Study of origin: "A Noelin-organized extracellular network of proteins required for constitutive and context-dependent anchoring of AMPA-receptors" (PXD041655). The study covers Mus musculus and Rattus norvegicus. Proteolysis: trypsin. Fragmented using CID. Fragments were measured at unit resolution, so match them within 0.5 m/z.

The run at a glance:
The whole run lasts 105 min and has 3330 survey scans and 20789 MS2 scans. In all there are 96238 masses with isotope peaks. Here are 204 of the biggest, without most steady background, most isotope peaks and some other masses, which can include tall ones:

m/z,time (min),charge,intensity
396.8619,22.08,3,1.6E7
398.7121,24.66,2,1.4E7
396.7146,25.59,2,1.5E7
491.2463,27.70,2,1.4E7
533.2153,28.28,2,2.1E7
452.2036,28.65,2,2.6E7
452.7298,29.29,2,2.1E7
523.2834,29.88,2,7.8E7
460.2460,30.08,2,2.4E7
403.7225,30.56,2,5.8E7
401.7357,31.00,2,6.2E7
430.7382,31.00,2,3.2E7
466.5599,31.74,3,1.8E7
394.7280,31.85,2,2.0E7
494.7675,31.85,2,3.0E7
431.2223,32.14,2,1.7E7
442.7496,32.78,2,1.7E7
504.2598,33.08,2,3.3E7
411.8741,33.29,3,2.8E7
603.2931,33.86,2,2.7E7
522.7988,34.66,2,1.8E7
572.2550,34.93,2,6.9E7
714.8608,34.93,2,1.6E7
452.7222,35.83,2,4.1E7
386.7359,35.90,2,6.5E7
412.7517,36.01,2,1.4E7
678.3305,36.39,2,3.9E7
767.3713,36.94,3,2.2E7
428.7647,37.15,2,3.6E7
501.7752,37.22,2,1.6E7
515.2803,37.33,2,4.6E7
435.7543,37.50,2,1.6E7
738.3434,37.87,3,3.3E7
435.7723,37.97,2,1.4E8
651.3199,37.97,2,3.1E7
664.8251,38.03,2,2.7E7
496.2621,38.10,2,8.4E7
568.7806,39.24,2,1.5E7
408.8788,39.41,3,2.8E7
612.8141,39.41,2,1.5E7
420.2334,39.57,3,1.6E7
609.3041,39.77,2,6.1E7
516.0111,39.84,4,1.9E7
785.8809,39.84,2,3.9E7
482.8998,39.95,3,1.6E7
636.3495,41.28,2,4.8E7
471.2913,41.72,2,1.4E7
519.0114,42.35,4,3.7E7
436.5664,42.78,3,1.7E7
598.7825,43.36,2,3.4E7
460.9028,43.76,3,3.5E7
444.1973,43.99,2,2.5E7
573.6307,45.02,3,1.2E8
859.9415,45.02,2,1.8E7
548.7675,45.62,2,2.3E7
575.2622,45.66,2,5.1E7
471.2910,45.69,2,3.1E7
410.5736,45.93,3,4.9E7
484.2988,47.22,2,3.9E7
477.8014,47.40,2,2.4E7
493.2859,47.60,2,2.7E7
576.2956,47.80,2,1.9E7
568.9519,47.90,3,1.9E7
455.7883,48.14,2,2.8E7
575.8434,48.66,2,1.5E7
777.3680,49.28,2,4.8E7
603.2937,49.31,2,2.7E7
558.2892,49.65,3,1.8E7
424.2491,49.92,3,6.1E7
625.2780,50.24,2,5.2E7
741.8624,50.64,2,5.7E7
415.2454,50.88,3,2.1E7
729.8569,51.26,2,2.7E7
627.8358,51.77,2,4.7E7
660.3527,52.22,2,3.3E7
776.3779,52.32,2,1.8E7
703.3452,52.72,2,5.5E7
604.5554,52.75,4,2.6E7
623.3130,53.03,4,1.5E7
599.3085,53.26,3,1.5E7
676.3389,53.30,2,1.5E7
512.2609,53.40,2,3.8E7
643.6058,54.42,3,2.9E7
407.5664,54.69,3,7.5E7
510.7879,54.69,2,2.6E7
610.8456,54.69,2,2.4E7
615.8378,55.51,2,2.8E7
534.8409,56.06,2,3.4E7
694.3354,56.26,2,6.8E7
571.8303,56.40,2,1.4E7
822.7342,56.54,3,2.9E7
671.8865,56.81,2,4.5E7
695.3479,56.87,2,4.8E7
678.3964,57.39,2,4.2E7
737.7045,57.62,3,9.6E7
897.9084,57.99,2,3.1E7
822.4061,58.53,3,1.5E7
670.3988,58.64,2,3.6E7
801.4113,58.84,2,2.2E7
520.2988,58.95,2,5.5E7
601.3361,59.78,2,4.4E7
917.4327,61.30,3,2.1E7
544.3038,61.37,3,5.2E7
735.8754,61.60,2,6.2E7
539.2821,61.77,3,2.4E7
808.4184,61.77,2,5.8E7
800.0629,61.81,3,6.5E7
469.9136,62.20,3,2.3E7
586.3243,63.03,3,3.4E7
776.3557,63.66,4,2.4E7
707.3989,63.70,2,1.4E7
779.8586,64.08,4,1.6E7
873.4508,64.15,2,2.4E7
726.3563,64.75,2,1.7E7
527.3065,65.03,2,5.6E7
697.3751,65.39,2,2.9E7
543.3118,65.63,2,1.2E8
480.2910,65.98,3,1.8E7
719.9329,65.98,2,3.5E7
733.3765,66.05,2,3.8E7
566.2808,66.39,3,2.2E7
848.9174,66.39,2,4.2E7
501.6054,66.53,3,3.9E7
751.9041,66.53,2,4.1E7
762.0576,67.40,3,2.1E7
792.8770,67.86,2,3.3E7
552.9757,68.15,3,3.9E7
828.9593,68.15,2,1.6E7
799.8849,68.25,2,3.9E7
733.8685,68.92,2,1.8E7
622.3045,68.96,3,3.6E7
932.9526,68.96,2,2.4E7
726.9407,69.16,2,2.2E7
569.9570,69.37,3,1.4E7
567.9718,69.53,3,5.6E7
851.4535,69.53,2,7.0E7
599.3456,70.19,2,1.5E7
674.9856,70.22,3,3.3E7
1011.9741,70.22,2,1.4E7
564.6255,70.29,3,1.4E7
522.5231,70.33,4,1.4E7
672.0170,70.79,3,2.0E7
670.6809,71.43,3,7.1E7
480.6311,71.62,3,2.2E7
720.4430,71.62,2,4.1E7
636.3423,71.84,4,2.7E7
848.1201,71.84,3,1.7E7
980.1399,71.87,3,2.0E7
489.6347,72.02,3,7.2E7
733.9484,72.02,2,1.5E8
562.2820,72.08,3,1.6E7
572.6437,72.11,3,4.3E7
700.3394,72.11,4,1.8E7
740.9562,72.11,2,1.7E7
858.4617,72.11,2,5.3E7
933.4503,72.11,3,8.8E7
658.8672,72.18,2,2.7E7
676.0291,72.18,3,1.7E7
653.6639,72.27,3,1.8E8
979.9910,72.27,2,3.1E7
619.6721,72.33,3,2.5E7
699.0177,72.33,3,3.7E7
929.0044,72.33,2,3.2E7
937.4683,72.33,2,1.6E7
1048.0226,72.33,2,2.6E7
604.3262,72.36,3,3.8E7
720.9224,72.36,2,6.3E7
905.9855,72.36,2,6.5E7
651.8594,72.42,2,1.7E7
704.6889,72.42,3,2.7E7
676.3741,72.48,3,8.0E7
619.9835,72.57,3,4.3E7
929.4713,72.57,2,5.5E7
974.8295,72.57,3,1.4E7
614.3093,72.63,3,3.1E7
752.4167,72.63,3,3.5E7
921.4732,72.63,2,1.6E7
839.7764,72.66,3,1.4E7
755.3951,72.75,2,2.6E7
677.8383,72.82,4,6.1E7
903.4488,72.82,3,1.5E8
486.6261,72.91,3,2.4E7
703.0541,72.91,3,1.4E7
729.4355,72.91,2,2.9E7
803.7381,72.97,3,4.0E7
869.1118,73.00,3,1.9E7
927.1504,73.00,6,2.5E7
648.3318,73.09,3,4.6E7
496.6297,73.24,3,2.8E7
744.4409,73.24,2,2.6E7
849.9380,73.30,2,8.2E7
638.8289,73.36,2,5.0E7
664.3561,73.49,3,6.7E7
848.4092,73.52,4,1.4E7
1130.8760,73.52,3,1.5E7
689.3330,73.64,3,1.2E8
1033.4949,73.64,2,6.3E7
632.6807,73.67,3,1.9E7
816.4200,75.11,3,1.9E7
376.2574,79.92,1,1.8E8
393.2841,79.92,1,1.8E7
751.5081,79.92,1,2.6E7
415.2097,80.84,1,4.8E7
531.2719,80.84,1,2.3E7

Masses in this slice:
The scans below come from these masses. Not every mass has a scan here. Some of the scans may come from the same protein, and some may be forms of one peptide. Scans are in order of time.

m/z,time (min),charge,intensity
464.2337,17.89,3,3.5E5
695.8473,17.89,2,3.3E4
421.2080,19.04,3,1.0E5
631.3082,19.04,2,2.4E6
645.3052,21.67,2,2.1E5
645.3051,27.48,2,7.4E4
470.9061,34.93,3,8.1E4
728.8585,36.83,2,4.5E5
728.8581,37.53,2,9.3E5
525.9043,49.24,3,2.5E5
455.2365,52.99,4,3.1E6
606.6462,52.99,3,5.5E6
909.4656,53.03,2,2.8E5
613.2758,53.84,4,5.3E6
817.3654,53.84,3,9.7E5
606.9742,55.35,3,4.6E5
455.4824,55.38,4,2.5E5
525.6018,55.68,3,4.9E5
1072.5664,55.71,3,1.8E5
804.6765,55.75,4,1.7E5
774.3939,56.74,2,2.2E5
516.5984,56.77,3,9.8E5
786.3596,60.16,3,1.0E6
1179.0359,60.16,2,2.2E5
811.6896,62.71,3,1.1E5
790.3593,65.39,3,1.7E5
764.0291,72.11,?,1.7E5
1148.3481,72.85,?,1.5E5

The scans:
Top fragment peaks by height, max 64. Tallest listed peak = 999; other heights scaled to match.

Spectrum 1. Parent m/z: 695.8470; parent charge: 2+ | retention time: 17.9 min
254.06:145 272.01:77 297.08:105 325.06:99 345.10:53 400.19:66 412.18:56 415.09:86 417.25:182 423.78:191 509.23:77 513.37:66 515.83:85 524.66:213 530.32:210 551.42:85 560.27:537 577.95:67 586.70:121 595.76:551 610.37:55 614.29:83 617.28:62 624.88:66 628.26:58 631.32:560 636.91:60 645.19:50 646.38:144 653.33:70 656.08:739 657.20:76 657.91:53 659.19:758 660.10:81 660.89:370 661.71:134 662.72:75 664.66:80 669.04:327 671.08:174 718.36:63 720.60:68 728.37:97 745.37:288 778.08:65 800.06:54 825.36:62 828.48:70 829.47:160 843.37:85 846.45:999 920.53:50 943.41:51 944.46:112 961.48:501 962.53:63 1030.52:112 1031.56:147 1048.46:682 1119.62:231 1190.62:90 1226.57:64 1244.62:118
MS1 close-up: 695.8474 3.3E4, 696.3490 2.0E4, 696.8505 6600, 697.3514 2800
First choice: EAAASN[+0.9840]TNTLNRK [almost certain, 99%]
Fragment annotation: 417.25 y(3), 530.32 y(4), 631.32 y(5), 745.37 y(6), 846.45 y(7), 423.78 y(7)++, 961.48 y(8), 1048.46 y(9), 524.66 y(9)++, 1119.62 y(10), 560.27 y(10)++, 1190.62 y(11), 595.76 y(11)++, 272.01 b(3), 646.38 b(7), 400.19 y(3)-NH3, 513.37 y(4)-NH3, 614.29 y(5)-NH3, 728.37 y(6)-NH3, 828.48 y(7)-H2O, 829.47 y(7)-NH3, 943.41 y(8)-H2O, 944.46 y(8)-NH3, 1030.52 y(9)-H2O, 1031.56 y(9)-NH3, 515.83 y(9)-H2O++, 551.42 y(10)-H2O++, 254.06 b(3)-H2O, 325.06 b(4)-H2O, 412.18 b(5)-H2O, 628.26 b(7)-H2O, 843.37 b(9)-H2O, 1226.57 b(12)-H2O, 1244.62 b(12) or y(12)-NH3, 962.53 y(8) 13C

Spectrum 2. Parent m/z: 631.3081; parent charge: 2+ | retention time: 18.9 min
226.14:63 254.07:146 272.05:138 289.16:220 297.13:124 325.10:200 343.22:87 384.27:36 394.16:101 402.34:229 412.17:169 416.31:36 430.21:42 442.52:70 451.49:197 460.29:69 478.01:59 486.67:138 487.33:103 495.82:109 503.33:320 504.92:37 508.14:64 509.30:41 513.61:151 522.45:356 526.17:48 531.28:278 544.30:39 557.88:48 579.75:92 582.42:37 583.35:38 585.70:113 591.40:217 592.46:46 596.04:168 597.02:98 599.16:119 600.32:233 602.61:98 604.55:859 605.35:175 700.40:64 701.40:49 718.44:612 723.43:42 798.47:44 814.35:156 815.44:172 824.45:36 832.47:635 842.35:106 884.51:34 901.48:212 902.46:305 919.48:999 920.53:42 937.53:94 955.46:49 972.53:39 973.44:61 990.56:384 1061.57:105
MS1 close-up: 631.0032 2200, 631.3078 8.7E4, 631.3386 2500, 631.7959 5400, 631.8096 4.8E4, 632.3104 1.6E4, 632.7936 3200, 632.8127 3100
Relative to scan 1, the neutral mass is about 129.08 Da lighter. Shared peaks include that scan's b(3). Shifted by that mass, divided by the ion's charge: that scan's y(8) to 832.47 (y(7) here), y(9) to 919.48 (y(8) here), y(9)++ to 460.29 (y(8)++ here), y(10) to 990.56 (y(9) here), y(10)++ to 495.82 (y(9)++ here).
First choice: EAAASNTNTLNR [almost certain, 99%]
Fragment annotation: 289.16 y(2), 402.34 y(3), 503.33 y(4), 718.44 y(6), 832.47 y(7), 919.48 y(8), 460.29 y(8)++, 990.56 y(9), 495.82 y(9)++, 1061.57 y(10), 531.28 y(10)++, 272.05 b(3), 343.22 b(4), 430.21 b(5), 544.30 b(6), 384.27 y(3)-H2O, 600.32 y(5)-NH3, 700.40 y(6)-H2O, 815.44 y(7)-NH3, 901.48 y(8)-H2O, 902.46 y(8)-NH3, 972.53 y(9)-H2O, 522.45 y(10)-H2O++, 254.07 b(3)-H2O, 325.10 b(4)-H2O, 412.17 b(5)-H2O, 526.17 b(6)-H2O, 842.35 b(9)-H2O, 955.46 b(10)-H2O, 920.53 y(8) 13C

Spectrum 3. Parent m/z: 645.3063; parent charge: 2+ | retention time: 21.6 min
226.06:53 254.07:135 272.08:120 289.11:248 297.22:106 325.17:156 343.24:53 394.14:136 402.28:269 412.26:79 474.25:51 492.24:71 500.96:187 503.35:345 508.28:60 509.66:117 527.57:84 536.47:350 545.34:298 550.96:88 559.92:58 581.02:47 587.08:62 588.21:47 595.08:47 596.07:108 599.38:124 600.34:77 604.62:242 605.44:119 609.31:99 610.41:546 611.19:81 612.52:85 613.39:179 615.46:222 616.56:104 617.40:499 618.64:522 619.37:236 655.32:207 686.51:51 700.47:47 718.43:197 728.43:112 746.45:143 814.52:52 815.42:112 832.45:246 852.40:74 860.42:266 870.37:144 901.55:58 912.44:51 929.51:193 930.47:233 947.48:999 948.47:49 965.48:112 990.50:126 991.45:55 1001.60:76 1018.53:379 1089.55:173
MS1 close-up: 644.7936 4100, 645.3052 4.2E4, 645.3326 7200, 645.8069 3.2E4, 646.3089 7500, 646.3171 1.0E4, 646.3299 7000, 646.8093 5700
Compared with scan 2, this peptide measures about 28.00 Da heavier. The peaks in common include that scan's b(3), b(4), y(2), y(3), y(4), y(6) and y(7). Shifted by that mass, divided by the ion's charge: that scan's y(8) to 947.48, y(8)++ to 474.25, y(9) to 1018.53, y(10) to 1089.55, y(10)++ to 545.34.
First choice: EAAAS[+27.9949]NTNTLNR [about even, 60%]; EAAASNT[+27.9949]NTLNR [less likely, 25%]
Fragment annotation for the first candidate: 289.11 y(2), 402.28 y(3), 503.35 y(4), 617.40 y(5), 718.43 y(6), 832.45 y(7), 947.48 y(8), 474.25 y(8)++, 1018.53 y(9), 1089.55 y(10), 545.34 y(10)++, 581.02 y(11)++, 272.08 b(3), 343.24 b(4), 599.38 y(5)-H2O, 700.47 y(6)-H2O, 814.52 y(7)-H2O, 815.42 y(7)-NH3, 929.51 y(8)-H2O, 930.47 y(8)-NH3, 536.47 y(10)-H2O++, 254.07 b(3)-H2O, 325.17 b(4)-H2O, 655.32 b(7)-H2O, 870.37 b(9)-H2O, 860.42 a(9), 948.47 y(8) 13C

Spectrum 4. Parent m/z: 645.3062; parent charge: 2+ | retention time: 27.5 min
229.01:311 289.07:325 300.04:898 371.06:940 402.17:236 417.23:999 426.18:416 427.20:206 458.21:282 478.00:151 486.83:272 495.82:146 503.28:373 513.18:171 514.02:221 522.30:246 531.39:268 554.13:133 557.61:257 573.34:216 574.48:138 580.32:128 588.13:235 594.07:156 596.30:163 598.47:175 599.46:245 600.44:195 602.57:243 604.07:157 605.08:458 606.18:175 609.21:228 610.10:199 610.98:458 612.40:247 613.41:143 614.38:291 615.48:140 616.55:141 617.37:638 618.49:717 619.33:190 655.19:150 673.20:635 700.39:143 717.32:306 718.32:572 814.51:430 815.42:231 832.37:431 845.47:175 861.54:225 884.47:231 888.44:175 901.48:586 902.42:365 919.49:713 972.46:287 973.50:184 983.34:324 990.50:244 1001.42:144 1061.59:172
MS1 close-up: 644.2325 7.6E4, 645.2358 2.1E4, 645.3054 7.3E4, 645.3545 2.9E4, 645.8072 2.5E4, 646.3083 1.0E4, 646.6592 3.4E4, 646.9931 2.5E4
Compared with scan 2, this peptide measures about 28.00 Da heavier. Shared peaks include scan 2's y(4), y(6), y(7), y(8), y(9), y(9)++, y(10) and y(10)++. Moved by the same mass: that scan's b(3) to 300.04, b(4) to 371.06, b(5) to 458.21.
First choice: [+27.9949]-EAAASNTNTLNR [highly likely, 90%]
Fragment annotation: 289.07 y(2), 402.17 y(3), 503.28 y(4), 617.37 y(5), 718.32 y(6), 832.37 y(7), 919.49 y(8), 990.50 y(9), 495.82 y(9)++, 1061.59 y(10), 531.39 y(10)++, 229.01 b(2), 300.04 b(3), 371.06 b(4), 458.21 b(5), 673.20 b(7), 888.44 b(9), 1001.42 b(10), 972.46 y(9)-H2O, 554.13 b(6)-H2O, 655.19 b(7)-H2O, 983.34 b(10)-H2O, 973.50 y(9)-H2O 13C

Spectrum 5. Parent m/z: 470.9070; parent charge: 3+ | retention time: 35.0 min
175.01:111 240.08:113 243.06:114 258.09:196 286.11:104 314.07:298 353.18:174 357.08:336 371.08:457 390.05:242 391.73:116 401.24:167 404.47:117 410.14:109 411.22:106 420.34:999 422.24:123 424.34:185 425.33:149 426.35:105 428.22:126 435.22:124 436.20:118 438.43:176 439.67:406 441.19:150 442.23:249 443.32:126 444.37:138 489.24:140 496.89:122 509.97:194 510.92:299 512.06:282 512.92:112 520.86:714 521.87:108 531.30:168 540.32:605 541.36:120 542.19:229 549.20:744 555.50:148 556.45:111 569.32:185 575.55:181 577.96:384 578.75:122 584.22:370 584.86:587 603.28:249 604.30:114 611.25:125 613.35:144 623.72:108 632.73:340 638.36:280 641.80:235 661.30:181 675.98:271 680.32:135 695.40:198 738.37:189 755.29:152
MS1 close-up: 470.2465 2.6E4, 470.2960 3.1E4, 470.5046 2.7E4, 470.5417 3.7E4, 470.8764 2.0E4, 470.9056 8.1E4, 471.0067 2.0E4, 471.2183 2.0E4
First choice: AGGGAGGSGGS[-18.0106]GPSAILR [about even, 50%]; AGGGAGGSGGSGPS[-18.0106]AILR [less likely, 30%]; AGGGAGGS[-18.0106]GGSGPSAILR [less likely, 5%]
Fragment annotation for the first candidate: 175.01 y(1), 401.24 y(3), 420.34 y(9)++, 520.86 y(12)++, 549.20 y(13)++, 584.86 y(14)++, 613.35 y(15)++, 641.80 y(16)++, 243.06 b(4), 314.07 b(5), 371.08 b(6), 428.22 b(7), 755.29 b(12), 353.18 b(6)-H2O, 410.14 b(7)-H2O

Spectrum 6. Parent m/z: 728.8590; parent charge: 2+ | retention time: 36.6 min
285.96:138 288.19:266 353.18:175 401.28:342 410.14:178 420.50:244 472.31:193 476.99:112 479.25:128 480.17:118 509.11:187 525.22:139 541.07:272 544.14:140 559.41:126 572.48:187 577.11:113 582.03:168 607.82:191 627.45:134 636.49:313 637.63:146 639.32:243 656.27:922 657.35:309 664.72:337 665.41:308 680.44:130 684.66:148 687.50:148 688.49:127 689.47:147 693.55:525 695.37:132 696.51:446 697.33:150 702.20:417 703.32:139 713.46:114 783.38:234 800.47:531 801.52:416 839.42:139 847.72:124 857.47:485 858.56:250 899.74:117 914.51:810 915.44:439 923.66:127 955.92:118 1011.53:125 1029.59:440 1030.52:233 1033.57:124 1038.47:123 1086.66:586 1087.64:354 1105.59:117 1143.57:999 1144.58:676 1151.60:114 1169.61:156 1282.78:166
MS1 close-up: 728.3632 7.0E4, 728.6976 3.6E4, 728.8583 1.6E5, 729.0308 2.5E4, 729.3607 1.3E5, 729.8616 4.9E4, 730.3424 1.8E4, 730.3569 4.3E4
First choice: AGGGAGGS[+27.9949]GGSGPSAILR [highly likely, 90%]
Fragment annotation: 288.19 y(2), 401.28 y(3), 472.31 y(4), 559.41 y(5), 656.27 y(6), 713.46 y(7), 800.47 y(8), 857.47 y(9), 914.51 y(10), 1029.59 y(11), 1086.66 y(12), 1143.57 y(13), 572.48 y(13)++, 607.82 y(14)++, 636.49 y(15)++, 664.72 y(16)++, 693.55 y(17)++, 1169.61 b(16), 1011.53 y(11)-H2O, 353.18 b(6)-H2O, 410.14 b(7)-H2O, 525.22 b(8)-H2O, 1038.47 b(15)-H2O, 1151.60 b(16)-H2O, 639.32 b(10)-H2O or y(6)-NH3, 783.38 b(12)-H2O or y(8)-NH3, 858.56 y(9) 13C, 915.44 y(10) 13C, 1030.52 y(11) 13C, 1087.64 y(12) 13C, 1144.58 y(13) 13C

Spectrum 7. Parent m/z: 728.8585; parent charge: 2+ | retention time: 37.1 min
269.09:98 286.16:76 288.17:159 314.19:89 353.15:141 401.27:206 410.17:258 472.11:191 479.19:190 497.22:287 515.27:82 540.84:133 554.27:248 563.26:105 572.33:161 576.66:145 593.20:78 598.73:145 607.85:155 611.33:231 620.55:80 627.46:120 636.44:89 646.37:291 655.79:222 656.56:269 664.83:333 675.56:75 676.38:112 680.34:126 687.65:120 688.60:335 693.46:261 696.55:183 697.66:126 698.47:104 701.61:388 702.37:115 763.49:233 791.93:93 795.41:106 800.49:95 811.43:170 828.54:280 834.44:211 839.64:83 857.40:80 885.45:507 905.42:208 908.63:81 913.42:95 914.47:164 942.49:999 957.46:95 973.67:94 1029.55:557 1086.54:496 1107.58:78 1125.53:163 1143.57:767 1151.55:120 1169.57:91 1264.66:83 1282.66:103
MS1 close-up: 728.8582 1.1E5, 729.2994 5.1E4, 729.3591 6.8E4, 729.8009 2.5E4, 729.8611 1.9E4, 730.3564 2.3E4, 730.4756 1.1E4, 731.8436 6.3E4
Same precursor as scan 6. A modification may sit on another residue here, which would move the fragments between the two sites. The peaks in common include scan 6's y(3), y(11), y(12), y(13), y(14)++, y(15)++, y(16)++ and y(17)++.
First choice: AGGGAGGSGGS[+27.9949]GPSAILR [more likely than not, 65%]; AGGGAGGSGGSGPS[+27.9949]AILR [less likely, 20%]
Fragment annotation for the first candidate: 288.17 y(2), 401.27 y(3), 828.54 y(8), 885.45 y(9), 942.49 y(10), 1029.55 y(11), 1086.54 y(12), 1143.57 y(13), 607.85 y(14)++, 636.44 y(15)++, 664.83 y(16)++, 693.46 y(17)++, 314.19 b(5), 1169.57 b(16), 1282.66 b(17), 811.43 y(8)-NH3, 1125.53 y(13)-H2O, 353.15 b(6)-H2O, 410.17 b(7)-H2O, 497.22 b(8)-H2O, 554.27 b(9)-H2O, 611.33 b(10)-H2O, 1151.55 b(16)-H2O, 1264.66 b(17)-H2O, 286.16 a(5), 515.27 b(8) or y(11)++, 572.33 b(9) or y(13)++

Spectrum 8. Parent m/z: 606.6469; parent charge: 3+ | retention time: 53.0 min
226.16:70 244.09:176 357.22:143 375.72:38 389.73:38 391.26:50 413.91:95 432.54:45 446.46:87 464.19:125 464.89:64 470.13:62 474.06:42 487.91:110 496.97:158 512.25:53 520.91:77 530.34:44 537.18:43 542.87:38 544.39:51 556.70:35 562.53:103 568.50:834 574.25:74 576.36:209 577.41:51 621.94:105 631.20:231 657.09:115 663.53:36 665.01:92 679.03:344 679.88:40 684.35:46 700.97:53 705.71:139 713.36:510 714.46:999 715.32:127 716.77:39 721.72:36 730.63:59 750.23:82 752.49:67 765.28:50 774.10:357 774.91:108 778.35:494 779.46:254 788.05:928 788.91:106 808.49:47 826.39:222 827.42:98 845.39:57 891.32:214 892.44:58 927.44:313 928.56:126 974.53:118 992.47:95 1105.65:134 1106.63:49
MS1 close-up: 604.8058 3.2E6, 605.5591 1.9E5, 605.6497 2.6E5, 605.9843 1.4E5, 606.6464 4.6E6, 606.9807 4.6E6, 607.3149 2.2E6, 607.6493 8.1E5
First choice: DRGSSAGFLTLHNAFPK [almost certain, 99%]
Fragment annotation: 244.09 y(2), 391.26 y(3), 576.36 y(5), 713.36 y(6), 357.22 y(6)++, 826.39 y(7), 413.91 y(7)++, 927.44 y(8), 464.19 y(8)++, 520.91 y(9)++, 774.10 y(15)++, 568.50 y(16)+++, 574.25 b(6), 631.20 b(7), 778.35 b(8), 389.73 b(8)++, 891.32 b(9), 446.46 b(9)++, 992.47 b(10), 496.97 b(10)++, 1105.65 b(11), 621.94 b(12)++, 679.03 b(13)++, 714.46 b(14)++, 788.05 b(15)++, 226.16 y(2)-H2O, 487.91 b(10)-H2O++, 577.41 y(5) 13C, 779.46 b(8) 13C, 827.42 y(7) 13C, 892.44 b(9) 13C, 928.56 y(8) 13C, 1106.63 b(11) 13C

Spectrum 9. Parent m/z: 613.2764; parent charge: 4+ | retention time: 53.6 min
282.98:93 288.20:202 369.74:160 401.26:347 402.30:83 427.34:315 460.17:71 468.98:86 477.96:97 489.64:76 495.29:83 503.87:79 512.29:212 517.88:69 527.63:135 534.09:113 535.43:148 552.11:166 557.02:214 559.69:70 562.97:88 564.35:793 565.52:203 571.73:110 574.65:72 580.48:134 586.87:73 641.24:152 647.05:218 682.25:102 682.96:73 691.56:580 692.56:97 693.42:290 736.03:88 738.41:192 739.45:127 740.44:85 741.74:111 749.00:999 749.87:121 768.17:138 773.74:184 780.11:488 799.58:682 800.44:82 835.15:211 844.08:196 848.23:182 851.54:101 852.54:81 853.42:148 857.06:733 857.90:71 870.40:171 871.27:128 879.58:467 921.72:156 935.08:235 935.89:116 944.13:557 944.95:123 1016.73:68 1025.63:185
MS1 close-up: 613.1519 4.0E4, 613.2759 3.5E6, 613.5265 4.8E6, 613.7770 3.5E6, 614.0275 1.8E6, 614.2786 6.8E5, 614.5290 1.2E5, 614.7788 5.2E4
First choice: INHFPEDTDYDHDSAEYLLR [almost certain, 99%]
Fragment annotation: 288.20 y(2), 401.26 y(3), 564.35 y(4), 693.42 y(5), 851.54 y(7), 691.56 y(11)++, 749.00 y(12)++, 799.58 y(13)++, 857.06 y(14)++, 921.72 y(15)++, 780.11 y(19)+++, 512.29 b(4), 738.41 b(6), 369.74 b(6)++, 853.42 b(7), 427.34 b(7)++, 477.96 b(8)++, 535.43 b(9)++, 844.08 b(14)++, 879.58 b(15)++, 586.87 b(15)+++, 944.13 b(16)++, 1025.63 b(17)++, 495.29 b(4)-NH3, 870.40 b(15)-H2O++, 935.08 b(16)-H2O++, 402.30 y(3) 13C, 565.52 y(4) 13C

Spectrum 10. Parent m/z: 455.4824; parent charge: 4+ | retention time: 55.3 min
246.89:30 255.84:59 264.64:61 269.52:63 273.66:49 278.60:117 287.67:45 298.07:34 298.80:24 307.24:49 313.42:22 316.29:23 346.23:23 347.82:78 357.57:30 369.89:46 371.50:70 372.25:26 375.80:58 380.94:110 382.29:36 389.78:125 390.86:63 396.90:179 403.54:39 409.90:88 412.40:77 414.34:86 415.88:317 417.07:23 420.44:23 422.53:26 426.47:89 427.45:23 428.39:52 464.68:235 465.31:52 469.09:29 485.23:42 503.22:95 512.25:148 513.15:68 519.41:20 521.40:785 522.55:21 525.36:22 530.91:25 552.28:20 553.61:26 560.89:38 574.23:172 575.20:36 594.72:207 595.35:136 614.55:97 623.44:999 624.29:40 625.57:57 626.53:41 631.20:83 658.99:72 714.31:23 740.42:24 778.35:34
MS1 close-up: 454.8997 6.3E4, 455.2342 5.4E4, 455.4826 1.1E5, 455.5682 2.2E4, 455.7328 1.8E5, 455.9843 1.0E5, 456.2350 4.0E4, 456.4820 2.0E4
Against scan 8, this peptide measures about 0.98 Da heavier. Shared peaks include that scan's b(6), b(7), b(8), b(8)++, y(7)++, y(8)++ and y(9)++.
First choice: DRGSSAGFLTLHN[+0.9840]AFPK [highly likely, 95%]
Fragment annotation: 714.31 y(6), 414.34 y(7)++, 464.68 y(8)++, 521.40 y(9)++, 594.72 y(10)++, 396.90 y(10)+++, 623.44 y(11)++, 503.22 b(5), 574.23 b(6), 631.20 b(7), 778.35 b(8), 389.78 b(8)++, 512.25 y(9)-H2O++, 415.88 y(11)+++ or b(4), 575.20 b(6) 13C

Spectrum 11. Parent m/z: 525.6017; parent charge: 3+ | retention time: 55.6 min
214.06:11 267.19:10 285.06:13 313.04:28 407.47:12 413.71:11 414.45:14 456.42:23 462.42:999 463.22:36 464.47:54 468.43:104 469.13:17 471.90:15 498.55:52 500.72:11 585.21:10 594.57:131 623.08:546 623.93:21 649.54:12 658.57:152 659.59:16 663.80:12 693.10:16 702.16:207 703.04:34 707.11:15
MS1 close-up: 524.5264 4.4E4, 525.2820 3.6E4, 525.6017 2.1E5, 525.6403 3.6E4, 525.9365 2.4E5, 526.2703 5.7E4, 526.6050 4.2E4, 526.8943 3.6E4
First choice: GS[+27.9949]SAGFLTLHNAFPK [about even, 45%]; [+27.9949]-GSSAGFLTLHNAFPK [less likely, 35%]; GSS[+27.9949]AGFLTLHNAFPK [less likely, 5%]
Fragment annotation for the first candidate: 462.42 y(4), 464.47 y(8)++, 594.57 y(10)++, 623.08 y(11)++, 658.57 y(12)++, 702.16 y(13)++, 468.43 y(13)+++, 313.04 b(4)-H2O

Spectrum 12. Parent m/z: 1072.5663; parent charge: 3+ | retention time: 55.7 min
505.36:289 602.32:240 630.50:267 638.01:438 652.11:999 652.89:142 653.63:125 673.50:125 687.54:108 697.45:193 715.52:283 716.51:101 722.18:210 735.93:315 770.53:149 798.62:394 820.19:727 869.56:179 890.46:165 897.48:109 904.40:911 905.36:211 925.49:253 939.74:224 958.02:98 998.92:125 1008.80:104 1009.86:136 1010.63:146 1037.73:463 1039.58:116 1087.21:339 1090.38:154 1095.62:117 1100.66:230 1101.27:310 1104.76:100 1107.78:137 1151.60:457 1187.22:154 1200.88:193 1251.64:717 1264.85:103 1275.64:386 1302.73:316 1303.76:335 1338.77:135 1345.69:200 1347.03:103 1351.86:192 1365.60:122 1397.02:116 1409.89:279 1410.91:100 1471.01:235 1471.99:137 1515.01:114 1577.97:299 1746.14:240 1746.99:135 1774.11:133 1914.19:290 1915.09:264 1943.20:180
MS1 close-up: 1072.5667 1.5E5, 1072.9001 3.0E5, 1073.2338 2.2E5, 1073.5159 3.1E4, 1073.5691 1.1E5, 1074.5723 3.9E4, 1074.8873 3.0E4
First choice: unknown

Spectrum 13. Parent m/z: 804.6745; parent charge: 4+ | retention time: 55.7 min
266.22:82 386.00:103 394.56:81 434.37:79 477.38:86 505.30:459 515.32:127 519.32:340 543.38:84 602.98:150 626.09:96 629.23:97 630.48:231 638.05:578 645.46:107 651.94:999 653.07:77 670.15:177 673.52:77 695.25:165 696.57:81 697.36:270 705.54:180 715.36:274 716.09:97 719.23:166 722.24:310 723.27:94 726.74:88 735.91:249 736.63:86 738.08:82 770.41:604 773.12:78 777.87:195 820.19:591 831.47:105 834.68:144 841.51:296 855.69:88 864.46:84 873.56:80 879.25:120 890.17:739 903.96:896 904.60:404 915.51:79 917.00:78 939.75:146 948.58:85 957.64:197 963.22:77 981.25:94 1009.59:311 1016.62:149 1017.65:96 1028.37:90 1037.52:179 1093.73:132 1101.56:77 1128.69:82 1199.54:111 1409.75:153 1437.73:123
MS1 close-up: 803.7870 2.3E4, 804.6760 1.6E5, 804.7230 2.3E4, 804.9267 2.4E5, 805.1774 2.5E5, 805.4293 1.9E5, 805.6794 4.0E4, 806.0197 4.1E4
First choice: no confident match

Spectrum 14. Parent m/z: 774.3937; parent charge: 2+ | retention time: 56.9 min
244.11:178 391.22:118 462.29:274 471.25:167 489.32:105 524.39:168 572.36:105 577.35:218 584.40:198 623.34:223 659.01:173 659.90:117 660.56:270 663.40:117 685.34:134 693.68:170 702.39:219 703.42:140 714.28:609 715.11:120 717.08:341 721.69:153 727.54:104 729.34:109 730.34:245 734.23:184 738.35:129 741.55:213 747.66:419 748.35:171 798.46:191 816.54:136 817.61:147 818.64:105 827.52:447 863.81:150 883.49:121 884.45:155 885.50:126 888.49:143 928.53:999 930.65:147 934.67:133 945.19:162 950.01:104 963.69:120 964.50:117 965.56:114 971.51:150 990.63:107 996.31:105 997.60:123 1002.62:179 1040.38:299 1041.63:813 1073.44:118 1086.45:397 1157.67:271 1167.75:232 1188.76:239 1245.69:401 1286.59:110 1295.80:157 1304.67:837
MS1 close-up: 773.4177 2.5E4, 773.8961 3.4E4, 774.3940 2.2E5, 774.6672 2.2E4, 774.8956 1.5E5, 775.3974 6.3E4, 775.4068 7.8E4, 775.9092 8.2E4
First choice: GSSAGFLTLHN[+0.9840]AFPK [almost certain, 99%]
Fragment annotation: 244.11 y(2), 391.22 y(3), 462.29 y(4), 577.35 y(5), 714.28 y(6), 827.52 y(7), 928.53 y(8), 1041.63 y(9), 1188.76 y(10), 1245.69 y(11), 623.34 y(11)++, 659.01 y(12)++, 702.39 y(13)++, 971.51 b(10), 1086.45 b(11), 1157.67 b(12), 1304.67 b(13), 489.32 b(6)-H2O, 816.54 b(9)-H2O, 1286.59 b(13)-H2O, 715.11 y(6) 13C

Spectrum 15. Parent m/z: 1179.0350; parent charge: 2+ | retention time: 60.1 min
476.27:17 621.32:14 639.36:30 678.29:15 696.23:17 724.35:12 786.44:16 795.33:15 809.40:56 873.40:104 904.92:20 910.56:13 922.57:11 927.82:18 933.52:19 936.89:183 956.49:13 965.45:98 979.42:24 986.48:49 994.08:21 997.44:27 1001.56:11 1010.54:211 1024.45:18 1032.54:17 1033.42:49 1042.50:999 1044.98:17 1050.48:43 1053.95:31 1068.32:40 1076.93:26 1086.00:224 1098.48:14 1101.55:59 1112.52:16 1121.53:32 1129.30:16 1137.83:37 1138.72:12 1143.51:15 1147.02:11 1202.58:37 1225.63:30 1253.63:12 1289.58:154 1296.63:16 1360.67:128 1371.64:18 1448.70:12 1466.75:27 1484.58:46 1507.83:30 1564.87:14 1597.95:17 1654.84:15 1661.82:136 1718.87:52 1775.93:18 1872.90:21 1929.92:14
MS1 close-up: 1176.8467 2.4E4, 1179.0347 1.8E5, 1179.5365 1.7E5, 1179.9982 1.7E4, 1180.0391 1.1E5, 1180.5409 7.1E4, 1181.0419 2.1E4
First choice: DASPGGPGGPGFASTDISM[+15.9949]YTLSR [almost certain, 99%]
Fragment annotation: 476.27 y(4), 786.44 y(6), 873.40 y(7), 986.48 y(8), 1101.55 y(9), 1202.58 y(10), 1289.58 y(11), 1360.67 y(12), 1507.83 y(13), 1661.82 y(15), 1872.90 y(18), 936.89 y(18)++, 965.45 y(19)++, 994.08 y(20)++, 1042.50 y(21)++, 1086.00 y(22)++, 1121.53 y(23)++, 997.44 b(12), 1371.64 b(16), 1484.58 b(17), 1033.42 y(21)-H2O++, 1076.93 y(22)-H2O++, 979.42 b(12)-H2O, 1050.48 b(13)-H2O, 1466.75 b(17)-H2O

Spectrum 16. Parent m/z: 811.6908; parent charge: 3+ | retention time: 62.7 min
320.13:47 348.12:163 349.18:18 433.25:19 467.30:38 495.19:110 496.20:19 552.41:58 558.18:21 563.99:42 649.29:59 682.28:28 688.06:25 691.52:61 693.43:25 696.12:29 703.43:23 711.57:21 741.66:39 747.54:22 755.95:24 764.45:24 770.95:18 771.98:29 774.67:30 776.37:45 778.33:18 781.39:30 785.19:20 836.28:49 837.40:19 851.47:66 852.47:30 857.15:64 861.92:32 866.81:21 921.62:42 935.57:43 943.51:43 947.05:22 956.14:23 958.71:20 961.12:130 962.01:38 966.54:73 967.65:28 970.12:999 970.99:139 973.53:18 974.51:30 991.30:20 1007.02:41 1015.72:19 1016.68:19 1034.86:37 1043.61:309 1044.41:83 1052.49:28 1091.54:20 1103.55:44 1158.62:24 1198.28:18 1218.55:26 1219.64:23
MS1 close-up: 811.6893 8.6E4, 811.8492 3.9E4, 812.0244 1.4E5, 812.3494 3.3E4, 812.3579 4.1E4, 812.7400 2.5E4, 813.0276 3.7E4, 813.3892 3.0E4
Against scan 9, this peptide measures about 17.03 Da lighter. Recurring here: that scan's y(5), y(7) and y(11)++. Moved by the same mass, divided by the ion's charge: scan 9's b(4) to 495.19, b(7) to 836.28, b(16)++ to 935.57.
First choice: IN[-17.0265]HFPEDTDYDHDSAEYLLR [more likely than not, 70%]
Fragment annotation: 693.43 y(5), 764.45 y(6), 851.47 y(7), 966.54 y(8), 1103.55 y(9), 1218.55 y(10), 691.52 y(11)++, 970.12 y(16)++, 1043.61 y(17)++, 348.12 b(3), 495.19 b(4), 836.28 b(7), 1052.49 b(9), 935.57 b(16)++, 961.12 y(16)-H2O++, 320.13 a(3), 496.20 b(4) 13C, 837.40 b(7) 13C, 852.47 y(7) 13C, 967.65 y(8) 13C, 1219.64 y(10) 13C

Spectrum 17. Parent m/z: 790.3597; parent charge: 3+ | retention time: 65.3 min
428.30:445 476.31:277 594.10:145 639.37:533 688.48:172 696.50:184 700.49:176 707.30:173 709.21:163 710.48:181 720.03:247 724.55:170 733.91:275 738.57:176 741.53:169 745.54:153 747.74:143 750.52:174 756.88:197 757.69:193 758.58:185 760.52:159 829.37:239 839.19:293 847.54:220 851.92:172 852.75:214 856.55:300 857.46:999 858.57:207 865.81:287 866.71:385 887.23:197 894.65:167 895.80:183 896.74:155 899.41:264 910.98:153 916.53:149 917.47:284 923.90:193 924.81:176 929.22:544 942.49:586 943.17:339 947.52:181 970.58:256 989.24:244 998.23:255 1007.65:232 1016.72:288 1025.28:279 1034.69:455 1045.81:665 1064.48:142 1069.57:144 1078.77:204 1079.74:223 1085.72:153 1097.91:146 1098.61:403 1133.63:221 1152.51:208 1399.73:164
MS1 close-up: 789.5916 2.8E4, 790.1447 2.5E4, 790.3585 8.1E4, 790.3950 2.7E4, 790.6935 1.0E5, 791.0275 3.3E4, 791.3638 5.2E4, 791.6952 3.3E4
First choice: unassigned

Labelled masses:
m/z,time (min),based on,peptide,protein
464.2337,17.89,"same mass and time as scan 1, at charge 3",EAAASN[+0.9840]TNTLNRK,Cacng8
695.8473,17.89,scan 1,EAAASN[+0.9840]TNTLNRK,Cacng8
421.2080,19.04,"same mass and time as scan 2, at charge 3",EAAASNTNTLNR,Cacng8
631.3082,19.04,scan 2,EAAASNTNTLNR,Cacng8
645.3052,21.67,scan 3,EAAAS[+27.9949]NTNTLNR (site uncertain),Cacng8
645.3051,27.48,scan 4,[+27.9949]-EAAASNTNTLNR,Cacng8
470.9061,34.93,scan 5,AGGGAGGSGGS[-18.0106]GPSAILR (site uncertain),Cacng8
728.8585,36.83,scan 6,AGGGAGGS[+27.9949]GGSGPSAILR,Cacng8
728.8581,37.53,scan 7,AGGGAGGSGGS[+27.9949]GPSAILR (site uncertain),Cacng8
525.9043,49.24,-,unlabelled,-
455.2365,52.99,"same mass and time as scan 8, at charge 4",DRGSSAGFLTLHNAFPK,Cacng8
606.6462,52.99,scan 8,DRGSSAGFLTLHNAFPK,Cacng8
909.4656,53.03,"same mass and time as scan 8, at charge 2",DRGSSAGFLTLHNAFPK,Cacng8
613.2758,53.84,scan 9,INHFPEDTDYDHDSAEYLLR,Cacng8
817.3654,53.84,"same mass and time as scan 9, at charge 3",INHFPEDTDYDHDSAEYLLR,Cacng8
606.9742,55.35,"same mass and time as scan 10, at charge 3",DRGSSAGFLTLHN[+0.9840]AFPK,Cacng8
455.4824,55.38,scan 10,DRGSSAGFLTLHN[+0.9840]AFPK,Cacng8
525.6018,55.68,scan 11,GS[+27.9949]SAGFLTLHNAFPK (site uncertain),Cacng8
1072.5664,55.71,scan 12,unlabelled,-
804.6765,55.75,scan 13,unlabelled,-
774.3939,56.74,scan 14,GSSAGFLTLHN[+0.9840]AFPK,Cacng8
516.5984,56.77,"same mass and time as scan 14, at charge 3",GSSAGFLTLHN[+0.9840]AFPK,Cacng8
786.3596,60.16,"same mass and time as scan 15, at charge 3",DASPGGPGGPGFASTDISM[+15.9949]YTLSR,Cacng8
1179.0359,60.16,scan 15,DASPGGPGGPGFASTDISM[+15.9949]YTLSR,Cacng8
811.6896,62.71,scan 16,IN[-17.0265]HFPEDTDYDHDSAEYLLR (uncertain),"Cacng8, if the peptide is right"
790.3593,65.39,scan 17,unlabelled,-
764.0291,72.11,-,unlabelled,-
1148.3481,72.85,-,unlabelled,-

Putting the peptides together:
- Scans 1, 2, 3, 4, 5, 6, 7, 8, 9, 10, 11, 14 and 15: 7 peptides of Voltage-dependent calcium channel gamma-8 subunit (Cacng8, Q8VHW2). These scans cover residues 103-122, 244-261, 288-311, 354-370 and 407-419 of its 423 residues. Scan 16 may belong here too.